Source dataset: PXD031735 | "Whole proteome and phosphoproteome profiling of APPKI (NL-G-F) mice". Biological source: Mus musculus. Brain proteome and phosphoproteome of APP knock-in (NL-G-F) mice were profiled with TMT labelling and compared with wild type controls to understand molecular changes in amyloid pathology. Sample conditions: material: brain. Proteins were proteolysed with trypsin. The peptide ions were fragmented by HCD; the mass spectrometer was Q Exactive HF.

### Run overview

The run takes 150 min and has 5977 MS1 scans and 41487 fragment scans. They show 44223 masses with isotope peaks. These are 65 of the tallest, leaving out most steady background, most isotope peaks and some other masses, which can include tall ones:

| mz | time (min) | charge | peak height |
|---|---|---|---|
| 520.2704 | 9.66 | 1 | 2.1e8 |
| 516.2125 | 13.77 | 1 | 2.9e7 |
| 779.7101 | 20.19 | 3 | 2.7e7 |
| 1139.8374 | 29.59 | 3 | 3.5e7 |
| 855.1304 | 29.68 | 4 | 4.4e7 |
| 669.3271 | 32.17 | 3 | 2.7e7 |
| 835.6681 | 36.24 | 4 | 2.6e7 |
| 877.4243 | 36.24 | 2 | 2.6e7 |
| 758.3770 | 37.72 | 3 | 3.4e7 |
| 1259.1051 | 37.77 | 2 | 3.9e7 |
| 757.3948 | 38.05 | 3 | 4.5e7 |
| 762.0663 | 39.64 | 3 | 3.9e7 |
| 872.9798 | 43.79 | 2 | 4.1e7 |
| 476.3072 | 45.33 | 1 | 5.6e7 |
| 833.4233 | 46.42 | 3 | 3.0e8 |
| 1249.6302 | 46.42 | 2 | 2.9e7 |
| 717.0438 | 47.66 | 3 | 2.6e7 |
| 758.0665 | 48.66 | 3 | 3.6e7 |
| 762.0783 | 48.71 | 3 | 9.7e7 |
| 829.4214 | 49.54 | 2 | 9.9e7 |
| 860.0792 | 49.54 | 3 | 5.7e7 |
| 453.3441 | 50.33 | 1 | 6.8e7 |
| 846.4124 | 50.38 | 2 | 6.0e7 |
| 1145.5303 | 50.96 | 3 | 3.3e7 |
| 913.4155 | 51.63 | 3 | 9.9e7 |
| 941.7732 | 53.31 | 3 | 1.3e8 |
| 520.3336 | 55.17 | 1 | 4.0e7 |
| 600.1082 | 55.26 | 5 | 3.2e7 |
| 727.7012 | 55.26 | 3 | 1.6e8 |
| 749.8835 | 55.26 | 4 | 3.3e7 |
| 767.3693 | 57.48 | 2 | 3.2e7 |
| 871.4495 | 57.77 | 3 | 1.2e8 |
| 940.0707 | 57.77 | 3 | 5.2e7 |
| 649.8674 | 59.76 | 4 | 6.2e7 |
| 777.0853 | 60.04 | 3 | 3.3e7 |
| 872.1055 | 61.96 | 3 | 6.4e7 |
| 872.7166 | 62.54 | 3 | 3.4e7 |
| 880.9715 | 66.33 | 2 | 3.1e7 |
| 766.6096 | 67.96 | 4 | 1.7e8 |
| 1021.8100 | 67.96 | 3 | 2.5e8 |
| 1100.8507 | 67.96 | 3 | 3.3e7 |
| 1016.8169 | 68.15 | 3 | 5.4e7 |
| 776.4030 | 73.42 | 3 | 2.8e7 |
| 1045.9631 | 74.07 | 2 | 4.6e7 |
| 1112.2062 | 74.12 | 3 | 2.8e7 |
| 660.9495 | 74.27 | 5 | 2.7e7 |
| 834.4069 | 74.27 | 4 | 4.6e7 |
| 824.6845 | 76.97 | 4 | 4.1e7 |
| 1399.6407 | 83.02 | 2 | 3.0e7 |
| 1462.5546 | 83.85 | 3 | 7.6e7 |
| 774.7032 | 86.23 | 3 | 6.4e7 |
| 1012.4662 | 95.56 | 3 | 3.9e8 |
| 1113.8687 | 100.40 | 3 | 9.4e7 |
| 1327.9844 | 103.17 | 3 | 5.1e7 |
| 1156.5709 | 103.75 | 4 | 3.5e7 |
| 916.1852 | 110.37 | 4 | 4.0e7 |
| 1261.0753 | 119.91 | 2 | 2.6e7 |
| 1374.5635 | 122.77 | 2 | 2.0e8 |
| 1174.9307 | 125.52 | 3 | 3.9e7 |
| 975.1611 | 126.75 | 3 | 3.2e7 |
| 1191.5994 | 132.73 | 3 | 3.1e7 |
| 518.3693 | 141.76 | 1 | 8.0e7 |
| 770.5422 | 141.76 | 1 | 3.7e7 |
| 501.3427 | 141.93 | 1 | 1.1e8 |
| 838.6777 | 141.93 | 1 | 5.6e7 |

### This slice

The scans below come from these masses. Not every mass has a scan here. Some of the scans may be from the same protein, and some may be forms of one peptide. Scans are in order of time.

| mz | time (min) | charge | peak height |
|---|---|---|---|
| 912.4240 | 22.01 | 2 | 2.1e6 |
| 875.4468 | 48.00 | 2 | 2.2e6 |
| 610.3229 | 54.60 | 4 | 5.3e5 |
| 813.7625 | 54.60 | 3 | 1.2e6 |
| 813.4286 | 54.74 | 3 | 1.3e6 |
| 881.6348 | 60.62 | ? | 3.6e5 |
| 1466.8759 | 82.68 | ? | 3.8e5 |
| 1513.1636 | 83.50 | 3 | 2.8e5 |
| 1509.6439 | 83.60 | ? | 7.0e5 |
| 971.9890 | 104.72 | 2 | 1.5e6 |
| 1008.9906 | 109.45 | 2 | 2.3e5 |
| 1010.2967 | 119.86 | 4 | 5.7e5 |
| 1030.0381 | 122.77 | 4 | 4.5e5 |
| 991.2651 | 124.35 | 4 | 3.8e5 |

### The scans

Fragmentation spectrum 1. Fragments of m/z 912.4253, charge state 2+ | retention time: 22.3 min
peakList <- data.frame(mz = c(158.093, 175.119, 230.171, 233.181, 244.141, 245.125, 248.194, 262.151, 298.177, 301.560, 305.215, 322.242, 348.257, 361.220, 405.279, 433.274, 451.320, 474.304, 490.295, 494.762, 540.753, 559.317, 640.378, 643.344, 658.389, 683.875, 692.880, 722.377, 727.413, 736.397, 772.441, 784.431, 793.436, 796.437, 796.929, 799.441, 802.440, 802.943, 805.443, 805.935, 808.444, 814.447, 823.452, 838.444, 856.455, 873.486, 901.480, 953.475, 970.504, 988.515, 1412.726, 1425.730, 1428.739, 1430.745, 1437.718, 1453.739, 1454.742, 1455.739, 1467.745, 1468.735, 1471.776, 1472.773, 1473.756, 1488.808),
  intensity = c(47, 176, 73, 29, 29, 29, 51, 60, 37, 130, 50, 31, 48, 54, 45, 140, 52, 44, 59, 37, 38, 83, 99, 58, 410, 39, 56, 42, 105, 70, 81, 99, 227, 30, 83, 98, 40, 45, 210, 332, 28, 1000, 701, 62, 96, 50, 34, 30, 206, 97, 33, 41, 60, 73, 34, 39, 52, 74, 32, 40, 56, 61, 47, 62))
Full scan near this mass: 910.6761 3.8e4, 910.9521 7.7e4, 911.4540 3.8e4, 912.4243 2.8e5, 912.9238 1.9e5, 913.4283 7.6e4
Top candidate: (tmtpro)-QGS(ph)GRES(ph)PSLVSR, low; (tmtpro)-QGS(ph)GRESPS(ph)LVSR, low
These differ only in where the modification sits.
From: Ataxin-2-like protein (Atxn2l, Q7TQH0)
Fragment ions for the first candidate:
* 658.39 = y6
* 175.12 = y1
* 433.27 = b1
* 727.41 = y7-H3PO4
* 640.38 = y6-H2O
* 856.46 = y8-H3PO4
* 559.32 = b3-H3PO4
* 772.44 = b5-H3PO4
* 262.15 = y2
* 490.30 = b2
* 361.22 = y3
* 305.22 = intact tag
* 158.09 = y1-NH3
* 405.28 = a1
* 474.30 = y4
* 298.18 = int PSL
* 901.48 = b6-H3PO4
* 244.14 = y2-H2O
* 245.13 = y2-NH3

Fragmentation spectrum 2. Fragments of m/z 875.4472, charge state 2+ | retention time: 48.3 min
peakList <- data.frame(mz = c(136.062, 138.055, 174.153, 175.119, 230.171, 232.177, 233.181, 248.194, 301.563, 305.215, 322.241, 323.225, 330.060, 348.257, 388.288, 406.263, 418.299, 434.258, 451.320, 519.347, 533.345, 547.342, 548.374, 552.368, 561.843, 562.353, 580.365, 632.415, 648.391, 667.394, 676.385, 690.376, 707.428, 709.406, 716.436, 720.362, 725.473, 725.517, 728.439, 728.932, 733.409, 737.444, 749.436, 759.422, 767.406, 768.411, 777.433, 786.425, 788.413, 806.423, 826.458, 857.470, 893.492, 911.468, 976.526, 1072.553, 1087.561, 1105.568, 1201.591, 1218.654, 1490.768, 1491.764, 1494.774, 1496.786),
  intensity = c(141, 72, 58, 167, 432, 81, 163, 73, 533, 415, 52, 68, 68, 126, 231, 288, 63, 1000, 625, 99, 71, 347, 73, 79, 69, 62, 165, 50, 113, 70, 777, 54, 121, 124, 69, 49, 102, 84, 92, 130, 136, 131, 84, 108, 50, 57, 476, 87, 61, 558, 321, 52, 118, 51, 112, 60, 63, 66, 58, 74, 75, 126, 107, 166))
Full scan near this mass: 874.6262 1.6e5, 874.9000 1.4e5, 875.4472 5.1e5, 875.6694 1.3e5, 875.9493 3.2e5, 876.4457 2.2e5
Top candidate: (tmtpro)-ELETPS(ph)EEK(tmtpro), moderate; (tmtpro)-ELET(ph)PSEEK(tmtpro), very low
These differ only in where the modification sits.
From: Brevican core protein (Bcan, Q61361)
Fragment ions for the first candidate:
* 434.26 = b1
* 676.39 = b3
* 451.32 = y1
* 777.43 = b4
* 305.22 = intact tag
* 547.34 = b2
* 826.46 = parent-H3PO4++
* 406.26 = a1
* 580.37 = y2
* 709.41 = y3
* 648.39 = a3
* 976.53 = y6-H3PO4
* 759.42 = b4-H2O
* 519.35 = a2
* 749.44 = a4
* 1218.65 = y8-H3PO4
* 1105.57 = y7-H3PO4
* 562.35 = y2-H2O
* 1072.55 = b7-H3PO4
* 1201.59 = b8-H3PO4

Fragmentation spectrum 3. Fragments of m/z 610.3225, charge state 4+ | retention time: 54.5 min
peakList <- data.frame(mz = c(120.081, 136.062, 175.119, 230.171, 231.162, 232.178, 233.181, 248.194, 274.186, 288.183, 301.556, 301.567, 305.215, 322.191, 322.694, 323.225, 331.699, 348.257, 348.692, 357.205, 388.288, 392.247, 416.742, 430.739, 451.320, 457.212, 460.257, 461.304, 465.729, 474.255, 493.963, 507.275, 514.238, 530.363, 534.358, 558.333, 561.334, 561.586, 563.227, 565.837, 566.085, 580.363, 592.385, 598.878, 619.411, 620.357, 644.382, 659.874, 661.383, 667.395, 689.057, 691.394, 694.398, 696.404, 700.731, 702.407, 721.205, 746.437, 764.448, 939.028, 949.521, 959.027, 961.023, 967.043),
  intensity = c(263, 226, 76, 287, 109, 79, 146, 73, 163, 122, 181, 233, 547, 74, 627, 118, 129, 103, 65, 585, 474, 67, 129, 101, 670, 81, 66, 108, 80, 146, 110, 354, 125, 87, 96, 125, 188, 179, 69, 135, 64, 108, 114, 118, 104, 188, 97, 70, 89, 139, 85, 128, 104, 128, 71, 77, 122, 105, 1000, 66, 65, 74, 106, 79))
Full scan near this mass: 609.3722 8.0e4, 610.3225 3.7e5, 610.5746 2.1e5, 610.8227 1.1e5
Top candidate: (tmtpro)-RNS(ph)S(ph)FSVK(tmtpro)PSEK(tmtpro), low; (tmtpro)-RNS(ph)SFS(ph)VK(tmtpro)PSEK(tmtpro), low; (tmtpro)-RNSS(ph)FS(ph)VK(tmtpro)PSEK(tmtpro), very low
These differ only in where the modification sits.
From: DENN domain containing 4A (Dennd4a, E9Q8V6)
Fragment ions for the first candidate:
* 764.45 = y4
* 451.32 = y1
* 322.69 = b3-H3PO4++
* 305.22 = intact tag
* 120.08 = immonium F
* 667.40 = y3
* 558.33 = b2-NH3
* 288.18 = b2++
* 598.88 = y5++
* 231.16 = b1++
* 580.36 = y2
* 746.44 = y4-H2O
* 619.41 = int SVK(tmtpro)
* 644.38 = b3-H3PO4
* 563.23 = b6-H2O++

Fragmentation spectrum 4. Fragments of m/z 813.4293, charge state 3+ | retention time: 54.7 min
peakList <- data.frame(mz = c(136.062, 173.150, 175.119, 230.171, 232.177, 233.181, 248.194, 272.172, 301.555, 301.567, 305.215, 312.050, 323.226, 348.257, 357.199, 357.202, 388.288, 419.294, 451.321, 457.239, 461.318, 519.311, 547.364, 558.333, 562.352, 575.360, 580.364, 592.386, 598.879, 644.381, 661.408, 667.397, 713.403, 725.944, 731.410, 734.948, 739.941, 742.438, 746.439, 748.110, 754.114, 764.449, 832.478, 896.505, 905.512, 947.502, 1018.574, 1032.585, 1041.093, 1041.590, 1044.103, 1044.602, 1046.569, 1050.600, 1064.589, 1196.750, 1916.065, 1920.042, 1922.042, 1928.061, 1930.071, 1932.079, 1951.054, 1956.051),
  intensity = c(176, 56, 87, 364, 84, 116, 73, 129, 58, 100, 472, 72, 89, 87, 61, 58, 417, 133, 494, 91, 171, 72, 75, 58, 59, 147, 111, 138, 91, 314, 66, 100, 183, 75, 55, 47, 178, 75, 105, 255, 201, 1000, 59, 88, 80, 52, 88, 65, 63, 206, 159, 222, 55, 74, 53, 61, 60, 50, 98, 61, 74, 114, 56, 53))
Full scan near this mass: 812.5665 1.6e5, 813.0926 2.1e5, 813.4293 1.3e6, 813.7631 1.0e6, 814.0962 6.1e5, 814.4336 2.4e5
Top candidate: (tmtpro)-RNS(ph)SFS(ph)VK(tmtpro)PSEK(tmtpro), low; (tmtpro)-RNSS(ph)FS(ph)VK(tmtpro)PSEK(tmtpro), very low; (tmtpro)-RNS(ph)S(ph)FSVK(tmtpro)PSEK(tmtpro), very low
These differ only in where the modification sits.
From: DENN domain containing 4A (Dennd4a, E9Q8V6)
Fragment ions for the first candidate:
* 764.45 = y4
* 451.32 = y1
* 305.22 = intact tag
* 644.38 = b3-H3PO4
* 461.32 = b1
* 575.36 = b2
* 580.36 = y2
* 746.44 = y4-H2O
* 667.40 = y3
* 598.88 = y5++
* 547.36 = a2
* 1196.75 = y5
* 562.35 = y2-H2O
* 558.33 = b2-NH3
* 731.41 = b4-H3PO4

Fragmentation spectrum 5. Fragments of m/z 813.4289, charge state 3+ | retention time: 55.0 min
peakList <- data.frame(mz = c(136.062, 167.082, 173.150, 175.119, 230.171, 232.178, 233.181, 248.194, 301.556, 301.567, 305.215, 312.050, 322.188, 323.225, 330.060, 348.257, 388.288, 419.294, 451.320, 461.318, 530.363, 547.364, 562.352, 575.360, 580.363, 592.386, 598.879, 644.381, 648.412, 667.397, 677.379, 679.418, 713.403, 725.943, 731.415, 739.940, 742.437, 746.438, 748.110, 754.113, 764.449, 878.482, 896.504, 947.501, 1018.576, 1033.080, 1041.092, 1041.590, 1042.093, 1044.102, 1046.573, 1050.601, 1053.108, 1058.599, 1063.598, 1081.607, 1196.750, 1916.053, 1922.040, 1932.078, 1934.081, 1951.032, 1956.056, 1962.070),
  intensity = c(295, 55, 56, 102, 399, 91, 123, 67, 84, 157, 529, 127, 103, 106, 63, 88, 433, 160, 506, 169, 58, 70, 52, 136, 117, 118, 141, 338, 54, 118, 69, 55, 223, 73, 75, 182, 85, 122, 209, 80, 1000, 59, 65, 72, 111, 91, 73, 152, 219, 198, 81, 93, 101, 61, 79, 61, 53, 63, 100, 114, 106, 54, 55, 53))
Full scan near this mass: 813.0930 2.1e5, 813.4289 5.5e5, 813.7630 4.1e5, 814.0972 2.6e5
Top candidate: (tmtpro)-RNS(ph)SFS(ph)VK(tmtpro)PSEK(tmtpro), moderate; (tmtpro)-RNSS(ph)FS(ph)VK(tmtpro)PSEK(tmtpro), very low
These differ only in where the modification sits.
From: DENN domain containing 4A (Dennd4a, E9Q8V6)
Fragment ions for the first candidate:
* 764.45 = y4
* 305.22 = intact tag
* 451.32 = y1
* 644.38 = b3-H3PO4
* 461.32 = b1
* 598.88 = y5++
* 575.36 = b2
* 746.44 = y4-H2O
* 667.40 = y3
* 580.36 = y2
* 731.42 = b4-H3PO4
* 547.36 = a2
* 878.48 = b5-H3PO4
* 648.41 = y6++
* 1196.75 = y5
* 562.35 = y2-H2O

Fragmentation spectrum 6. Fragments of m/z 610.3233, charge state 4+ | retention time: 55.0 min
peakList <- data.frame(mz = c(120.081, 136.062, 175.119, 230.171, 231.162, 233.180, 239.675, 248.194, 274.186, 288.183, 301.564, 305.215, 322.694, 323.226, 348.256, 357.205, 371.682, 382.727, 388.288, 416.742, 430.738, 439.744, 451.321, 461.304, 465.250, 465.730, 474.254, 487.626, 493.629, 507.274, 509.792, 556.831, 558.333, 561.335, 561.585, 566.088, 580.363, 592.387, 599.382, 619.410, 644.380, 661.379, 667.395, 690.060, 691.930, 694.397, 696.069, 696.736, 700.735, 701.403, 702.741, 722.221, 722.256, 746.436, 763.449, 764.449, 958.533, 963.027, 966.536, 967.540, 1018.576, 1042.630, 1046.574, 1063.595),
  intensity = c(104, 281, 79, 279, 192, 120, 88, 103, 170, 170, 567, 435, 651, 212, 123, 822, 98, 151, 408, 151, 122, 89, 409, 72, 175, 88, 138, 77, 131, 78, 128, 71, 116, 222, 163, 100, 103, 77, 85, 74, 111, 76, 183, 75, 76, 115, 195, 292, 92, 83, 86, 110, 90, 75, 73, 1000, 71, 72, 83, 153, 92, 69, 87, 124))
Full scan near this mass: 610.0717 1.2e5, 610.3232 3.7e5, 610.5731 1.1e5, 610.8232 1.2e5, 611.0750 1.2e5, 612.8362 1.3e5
Top candidate: (tmtpro)-RNS(ph)SFS(ph)VK(tmtpro)PSEK(tmtpro), moderate; (tmtpro)-RNS(ph)S(ph)FSVK(tmtpro)PSEK(tmtpro), very low
These differ only in where the modification sits.
From: DENN domain containing 4A (Dennd4a, E9Q8V6)
Fragment ions for the first candidate:
* 764.45 = y4
* 322.69 = b3-H3PO4++
* 305.22 = intact tag
* 451.32 = y1
* 231.16 = b1++
* 667.40 = y3
* 288.18 = b2++
* 382.73 = y4++
* 558.33 = b2-NH3
* 644.38 = b3-H3PO4
* 120.08 = immonium F
* 580.36 = y2
* 371.68 = b3++
* 439.74 = b5-H3PO4++
* 746.44 = y4-H2O

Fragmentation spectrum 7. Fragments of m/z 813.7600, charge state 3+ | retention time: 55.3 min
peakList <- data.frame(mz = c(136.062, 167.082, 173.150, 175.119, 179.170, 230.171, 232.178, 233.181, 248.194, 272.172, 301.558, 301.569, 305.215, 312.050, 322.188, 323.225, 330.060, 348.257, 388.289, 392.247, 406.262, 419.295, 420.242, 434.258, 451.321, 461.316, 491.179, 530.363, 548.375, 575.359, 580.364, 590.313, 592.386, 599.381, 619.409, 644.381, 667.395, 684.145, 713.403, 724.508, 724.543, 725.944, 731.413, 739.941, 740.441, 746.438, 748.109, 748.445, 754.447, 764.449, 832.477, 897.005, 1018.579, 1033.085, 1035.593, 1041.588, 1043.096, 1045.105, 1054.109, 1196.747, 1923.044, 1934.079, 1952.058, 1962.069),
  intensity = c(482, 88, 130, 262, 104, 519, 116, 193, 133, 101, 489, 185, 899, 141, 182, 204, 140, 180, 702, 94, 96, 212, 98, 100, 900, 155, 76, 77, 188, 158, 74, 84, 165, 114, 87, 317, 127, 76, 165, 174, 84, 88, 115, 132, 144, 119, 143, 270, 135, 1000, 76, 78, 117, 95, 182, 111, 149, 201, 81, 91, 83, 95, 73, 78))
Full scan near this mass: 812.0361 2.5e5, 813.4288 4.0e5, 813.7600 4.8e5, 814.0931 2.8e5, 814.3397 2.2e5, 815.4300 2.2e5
Top candidate: (tmtpro)-RNS(ph)SFS(ph)VK(tmtpro)PSEK(tmtpro) picked at isotope +1, low; (tmtpro)-RNSS(ph)FS(ph)VK(tmtpro)PSEK(tmtpro) picked at isotope +1, very low
These differ only in where the modification sits.
From: DENN domain containing 4A (Dennd4a, E9Q8V6)
Fragment ions for the first candidate:
* 764.45 = y4
* 451.32 = y1
* 305.22 = intact tag
* 644.38 = b3-H3PO4
* 575.36 = b2
* 461.32 = b1
* 667.40 = y3
* 746.44 = y4-H2O
* 731.41 = b4-H3PO4
* 1196.75 = y5
* 580.36 = y2

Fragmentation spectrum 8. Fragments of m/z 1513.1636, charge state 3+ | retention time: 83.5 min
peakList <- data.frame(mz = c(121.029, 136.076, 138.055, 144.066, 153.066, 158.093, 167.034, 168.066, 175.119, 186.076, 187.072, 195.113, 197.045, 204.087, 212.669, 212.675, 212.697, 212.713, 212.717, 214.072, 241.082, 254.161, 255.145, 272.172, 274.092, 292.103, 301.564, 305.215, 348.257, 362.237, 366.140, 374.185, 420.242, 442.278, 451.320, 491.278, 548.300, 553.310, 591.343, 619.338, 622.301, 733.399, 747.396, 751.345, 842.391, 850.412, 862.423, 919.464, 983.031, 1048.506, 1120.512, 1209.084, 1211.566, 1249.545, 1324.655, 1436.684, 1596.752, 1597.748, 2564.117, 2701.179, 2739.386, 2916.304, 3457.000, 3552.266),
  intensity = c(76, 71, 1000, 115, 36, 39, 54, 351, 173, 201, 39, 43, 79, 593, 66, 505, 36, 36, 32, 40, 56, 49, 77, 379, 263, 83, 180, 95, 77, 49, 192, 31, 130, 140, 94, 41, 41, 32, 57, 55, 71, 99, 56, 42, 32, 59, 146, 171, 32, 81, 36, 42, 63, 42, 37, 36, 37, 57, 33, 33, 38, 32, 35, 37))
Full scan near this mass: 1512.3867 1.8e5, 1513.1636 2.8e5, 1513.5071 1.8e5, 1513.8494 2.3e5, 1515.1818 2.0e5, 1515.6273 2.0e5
Top candidate: not identified

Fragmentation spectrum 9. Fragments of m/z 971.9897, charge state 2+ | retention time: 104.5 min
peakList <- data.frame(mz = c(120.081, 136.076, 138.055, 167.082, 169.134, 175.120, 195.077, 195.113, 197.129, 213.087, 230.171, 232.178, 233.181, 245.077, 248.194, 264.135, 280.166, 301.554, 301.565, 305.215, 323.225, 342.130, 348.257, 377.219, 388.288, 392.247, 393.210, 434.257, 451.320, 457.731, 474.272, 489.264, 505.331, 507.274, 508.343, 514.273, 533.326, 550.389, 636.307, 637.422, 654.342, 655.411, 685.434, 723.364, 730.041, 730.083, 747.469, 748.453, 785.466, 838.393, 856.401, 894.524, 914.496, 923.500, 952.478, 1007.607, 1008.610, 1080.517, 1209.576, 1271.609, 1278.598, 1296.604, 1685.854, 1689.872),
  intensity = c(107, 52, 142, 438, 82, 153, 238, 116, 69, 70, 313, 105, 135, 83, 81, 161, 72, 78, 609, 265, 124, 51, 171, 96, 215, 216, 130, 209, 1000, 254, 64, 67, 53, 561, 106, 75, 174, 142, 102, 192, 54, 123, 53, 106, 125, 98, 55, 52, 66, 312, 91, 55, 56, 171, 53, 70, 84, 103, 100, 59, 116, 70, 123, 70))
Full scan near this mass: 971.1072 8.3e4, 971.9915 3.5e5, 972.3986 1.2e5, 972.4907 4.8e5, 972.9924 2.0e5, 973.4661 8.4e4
Top candidate: (tmtpro)-SDFS(ph)DLEQSVK(tmtpro), very high
From: Semaphorin-4D (Sema4d, O09126)
Fragment ions:
* 451.32 = y1
* 507.27 = b2
* 838.39 = b5-H3PO4
* 305.22 = intact tag
* 392.25 = b1
* 637.42 = y3
* 550.39 = y2
* 120.08 = immonium F
* 723.36 = b4-H3PO4
* 1080.52 = b7-H3PO4
* 1008.61 = y6 isotope
* 1007.61 = y6
* 489.26 = b2-H2O
* 747.47 = y4-H2O
* 894.52 = y5
* 654.34 = b3
* 748.45 = y4-NH3

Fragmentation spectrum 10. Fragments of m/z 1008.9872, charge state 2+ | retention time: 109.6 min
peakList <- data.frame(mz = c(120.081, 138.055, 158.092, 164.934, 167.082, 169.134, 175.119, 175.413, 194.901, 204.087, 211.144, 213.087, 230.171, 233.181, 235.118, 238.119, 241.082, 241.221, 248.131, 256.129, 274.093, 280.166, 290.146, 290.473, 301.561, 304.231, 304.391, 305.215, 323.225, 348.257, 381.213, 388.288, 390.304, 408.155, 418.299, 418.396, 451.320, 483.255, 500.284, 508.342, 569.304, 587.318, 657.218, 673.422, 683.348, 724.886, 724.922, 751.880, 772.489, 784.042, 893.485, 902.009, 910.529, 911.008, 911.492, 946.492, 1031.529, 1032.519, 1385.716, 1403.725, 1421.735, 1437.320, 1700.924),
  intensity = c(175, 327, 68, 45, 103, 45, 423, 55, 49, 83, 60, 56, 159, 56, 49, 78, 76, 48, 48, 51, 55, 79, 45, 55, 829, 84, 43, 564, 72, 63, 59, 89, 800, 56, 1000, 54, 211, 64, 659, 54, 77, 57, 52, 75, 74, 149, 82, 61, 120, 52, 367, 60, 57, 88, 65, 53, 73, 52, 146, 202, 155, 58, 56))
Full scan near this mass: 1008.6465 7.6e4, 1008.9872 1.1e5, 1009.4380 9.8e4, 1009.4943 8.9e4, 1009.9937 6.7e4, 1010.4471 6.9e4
Top candidate: (tmtpro)-IPSAVSS(ph)PLNS(ph)PLDR, low; (tmtpro)-IPSAVS(ph)SPLNS(ph)PLDR, very low
These differ only in where the modification sits.
From: Nuclear pore complex protein Nup153 (Nup153, E9Q3G8), if the peptide is right
Fragment ions for the first candidate:
* 418.30 = b1
* 390.30 = a1
* 500.28 = y4
* 305.22 = intact tag
* 175.12 = y1
* 893.49 = y8-H3PO4
* 772.49 = b5
* 238.12 = int PSA-H2O
* 569.30 = y5-H3PO4
* 673.42 = b4
* 683.35 = y6-H3PO4
* 158.09 = y1-NH3
* 483.26 = y4-NH3
* 211.14 = int PL
* 256.13 = int PSA
* 290.15 = y2

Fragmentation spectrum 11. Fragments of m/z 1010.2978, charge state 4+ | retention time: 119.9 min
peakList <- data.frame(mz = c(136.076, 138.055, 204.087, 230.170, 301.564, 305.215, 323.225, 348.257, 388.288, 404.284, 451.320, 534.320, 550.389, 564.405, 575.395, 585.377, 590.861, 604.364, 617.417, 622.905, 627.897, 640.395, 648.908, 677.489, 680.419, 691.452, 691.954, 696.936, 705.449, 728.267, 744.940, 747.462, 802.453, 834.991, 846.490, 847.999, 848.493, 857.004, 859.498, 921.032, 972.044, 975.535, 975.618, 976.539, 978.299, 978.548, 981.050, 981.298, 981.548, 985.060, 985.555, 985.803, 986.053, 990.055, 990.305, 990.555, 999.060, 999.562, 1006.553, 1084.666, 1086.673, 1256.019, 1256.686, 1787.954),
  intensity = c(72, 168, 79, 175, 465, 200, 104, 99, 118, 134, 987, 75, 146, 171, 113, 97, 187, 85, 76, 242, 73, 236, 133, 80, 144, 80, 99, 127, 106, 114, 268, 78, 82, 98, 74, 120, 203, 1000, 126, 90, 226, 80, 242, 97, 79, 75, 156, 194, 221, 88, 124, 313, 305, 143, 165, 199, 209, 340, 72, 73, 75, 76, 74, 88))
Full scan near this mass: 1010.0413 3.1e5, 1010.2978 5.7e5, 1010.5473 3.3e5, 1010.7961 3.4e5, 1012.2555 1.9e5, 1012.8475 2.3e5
Top candidate: (tmtpro)-RRPTPATLVLTSDQSS(ph)PEIDEDRIPNSLLK(tmtpro) picked at isotope +1, very high
From: Protein phosphatase 1 regulatory subunit 1A (Ppp1r1a, Q9ERT9)
Fragment ions:
* 857.00 = b13++
* 451.32 = y1
* 999.56 = b16-H3PO4++ isotope
* 985.80 = parent-H3PO4++++ isotope
* 986.05 = parent-H3PO4++++ 2nd isotope
* 744.94 = y10++
* 622.91 = y8++
* 975.62 = y6
* 640.40 = b9-NH3++
* 972.04 = y14++
* 999.06 = b16-H3PO4++
* 848.49 = b13-NH3++
* 305.22 = intact tag
* 590.86 = b8-NH3++
* 564.41 = y2
* 680.42 = y9++
* 648.91 = b9++
* 696.94 = b10-NH3++
* 985.56 = parent-H3PO4++++
* 848.00 = b13-H2O++
* 705.45 = b10++
* 921.03 = b14++
* 802.45 = y11++
* 677.49 = y3
* 747.46 = b11-NH3++
* 617.42 = b2
* 534.32 = b7-NH3++
* 1084.67 = b7
* 1006.55 = y15-H3PO4++

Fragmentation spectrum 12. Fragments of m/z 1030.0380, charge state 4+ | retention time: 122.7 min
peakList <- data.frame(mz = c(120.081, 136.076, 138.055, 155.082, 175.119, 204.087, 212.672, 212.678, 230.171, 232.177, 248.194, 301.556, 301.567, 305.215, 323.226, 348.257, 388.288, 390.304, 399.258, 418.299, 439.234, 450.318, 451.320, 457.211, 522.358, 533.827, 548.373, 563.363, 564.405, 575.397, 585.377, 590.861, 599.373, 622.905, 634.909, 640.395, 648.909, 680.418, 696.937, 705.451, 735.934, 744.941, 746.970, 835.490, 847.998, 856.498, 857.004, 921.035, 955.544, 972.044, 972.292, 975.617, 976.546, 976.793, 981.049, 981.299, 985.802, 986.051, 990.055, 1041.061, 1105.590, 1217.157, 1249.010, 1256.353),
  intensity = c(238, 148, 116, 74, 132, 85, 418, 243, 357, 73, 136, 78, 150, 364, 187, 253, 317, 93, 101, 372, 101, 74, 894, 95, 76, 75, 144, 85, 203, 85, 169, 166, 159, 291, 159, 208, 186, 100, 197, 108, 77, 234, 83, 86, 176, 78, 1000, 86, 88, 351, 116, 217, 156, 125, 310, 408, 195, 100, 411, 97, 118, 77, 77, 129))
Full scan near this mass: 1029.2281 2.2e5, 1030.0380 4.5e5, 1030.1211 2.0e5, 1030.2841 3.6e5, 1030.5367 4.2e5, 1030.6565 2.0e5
Top candidate: (tmtpro)-RRPTPATLVLTSDQS(ph)S(ph)PEIDEDRIPNSLLK(tmtpro), moderate; (tmtpro)-RRPTPATLVLT(ph)SDQSS(ph)PEIDEDRIPNSLLK(tmtpro), very low
These differ only in where the modification sits.
From: Protein phosphatase 1 regulatory subunit 1A (Ppp1r1a, Q9ERT9)
Fragment ions for the first candidate:
* 857.00 = b13++
* 451.32 = y1
* 305.22 = intact tag
* 972.04 = y14++
* 622.91 = y8++
* 744.94 = y10++
* 975.62 = y6
* 640.40 = b9-NH3++
* 564.41 = y2
* 696.94 = b10-NH3++
* 648.91 = b9++
* 848.00 = b13-H2O++
* 590.86 = b8-NH3++
* 599.37 = b8++
* 705.45 = b10++
* 399.26 = b4-H2O++
* 680.42 = y9++
* 955.54 = b15-H3PO4++
* 921.04 = b14++
* 746.97 = b11-H2O++
* 735.93 = y10-H2O++
* 533.83 = b7-H2O++

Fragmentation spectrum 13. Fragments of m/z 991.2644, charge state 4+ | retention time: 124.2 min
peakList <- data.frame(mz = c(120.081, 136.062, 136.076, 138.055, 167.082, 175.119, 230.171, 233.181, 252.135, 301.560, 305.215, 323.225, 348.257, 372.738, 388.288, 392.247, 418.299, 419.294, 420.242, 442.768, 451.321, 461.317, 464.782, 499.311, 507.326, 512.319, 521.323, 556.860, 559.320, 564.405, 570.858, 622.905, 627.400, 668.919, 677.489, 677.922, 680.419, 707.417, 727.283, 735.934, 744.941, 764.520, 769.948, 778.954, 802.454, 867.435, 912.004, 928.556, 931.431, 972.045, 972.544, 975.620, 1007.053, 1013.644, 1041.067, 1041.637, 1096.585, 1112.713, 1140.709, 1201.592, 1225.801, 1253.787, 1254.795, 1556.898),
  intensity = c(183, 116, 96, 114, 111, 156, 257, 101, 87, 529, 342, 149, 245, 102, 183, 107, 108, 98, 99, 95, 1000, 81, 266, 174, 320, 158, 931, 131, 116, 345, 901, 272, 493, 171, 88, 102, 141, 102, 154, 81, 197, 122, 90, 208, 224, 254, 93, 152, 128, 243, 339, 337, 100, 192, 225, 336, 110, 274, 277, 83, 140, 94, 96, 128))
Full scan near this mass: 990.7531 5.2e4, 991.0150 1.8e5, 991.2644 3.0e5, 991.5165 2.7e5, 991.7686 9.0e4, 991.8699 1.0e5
Top candidate: (tmtpro)-RPTPATLVLTSDQS(ph)S(ph)PEIDEDRIPNSLLK(tmtpro) picked at isotope +1, high; (tmtpro)-RPTPATLVLTS(ph)DQSS(ph)PEIDEDRIPNSLLK(tmtpro) picked at isotope +1, very low
These differ only in where the modification sits.
From: Protein phosphatase 1 regulatory subunit 1A (Ppp1r1a, Q9ERT9)
Fragment ions for the first candidate:
* 451.32 = y1
* 521.32 = b7++
* 570.86 = b8++
* 627.40 = b9++
* 564.41 = y2
* 305.22 = intact tag
* 972.54 = y14++ isotope
* 975.62 = y6
* 1041.64 = b7
* 1140.71 = b8
* 1112.71 = a8
* 622.91 = y8++
* 464.78 = b6++
* 972.05 = y14++
* 802.45 = y11++
* 778.95 = b12++
* 744.94 = y10++
* 1013.64 = a7
* 668.92 = b10-H2O++
* 512.32 = b7-H2O++
* 928.56 = b6
* 680.42 = y9++
* 1225.80 = a9
* 1556.90 = b12
* 764.52 = y4
* 677.92 = b10++
* 1254.80 = b9 isotope
* 1253.79 = b9
* 769.95 = b12-H2O++
* 677.49 = y3
* 735.93 = y10-H2O++
* 461.32 = b1

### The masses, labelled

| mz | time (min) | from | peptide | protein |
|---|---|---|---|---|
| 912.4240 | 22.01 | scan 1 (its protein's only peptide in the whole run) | (tmtpro)-QGS(ph)GRES(ph)PSLVSR (site uncertain) | Atxn2l (rests on one peptide) |
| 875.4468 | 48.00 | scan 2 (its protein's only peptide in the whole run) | (tmtpro)-ELETPS(ph)EEK(tmtpro) (site uncertain) | Bcan (rests on one peptide) |
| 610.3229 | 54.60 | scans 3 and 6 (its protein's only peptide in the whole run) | (tmtpro)-RNS(ph)SFS(ph)VK(tmtpro)PSEK(tmtpro) (site uncertain) | Dennd4a (rests on one peptide) |
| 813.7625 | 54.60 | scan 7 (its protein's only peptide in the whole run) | (tmtpro)-RNS(ph)SFS(ph)VK(tmtpro)PSEK(tmtpro) picked at isotope +1 (site uncertain) | Dennd4a (rests on one peptide) |
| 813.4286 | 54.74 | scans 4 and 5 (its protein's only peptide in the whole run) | (tmtpro)-RNS(ph)SFS(ph)VK(tmtpro)PSEK(tmtpro) (site uncertain) | Dennd4a (rests on one peptide) |
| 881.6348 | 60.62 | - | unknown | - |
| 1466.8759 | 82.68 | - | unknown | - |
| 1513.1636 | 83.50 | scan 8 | unknown | - |
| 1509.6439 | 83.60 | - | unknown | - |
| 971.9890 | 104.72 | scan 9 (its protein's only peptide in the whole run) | (tmtpro)-SDFS(ph)DLEQSVK(tmtpro) | Sema4d (rests on one peptide) |
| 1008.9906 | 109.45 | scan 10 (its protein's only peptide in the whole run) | (tmtpro)-IPSAVSS(ph)PLNS(ph)PLDR (uncertain) | Nup153, if the peptide is right (rests on one peptide) |
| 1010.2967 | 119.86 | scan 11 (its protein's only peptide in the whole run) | (tmtpro)-RRPTPATLVLTSDQSS(ph)PEIDEDRIPNSLLK(tmtpro) picked at isotope +1 | Ppp1r1a (rests on one peptide) |
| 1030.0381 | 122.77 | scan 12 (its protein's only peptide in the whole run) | (tmtpro)-RRPTPATLVLTSDQS(ph)S(ph)PEIDEDRIPNSLLK(tmtpro) (site uncertain) | Ppp1r1a (rests on one peptide) |
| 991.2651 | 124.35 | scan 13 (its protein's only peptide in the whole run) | (tmtpro)-RPTPATLVLTSDQS(ph)S(ph)PEIDEDRIPNSLLK(tmtpro) picked at isotope +1 (site uncertain) | Ppp1r1a (rests on one peptide) |

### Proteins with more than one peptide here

- Scans 11, 12 and 13: 2 peptides of Protein phosphatase 1 regulatory subunit 1A (Ppp1r1a, Q9ERT9). These scans cover residues 32-61 of its 171 residues.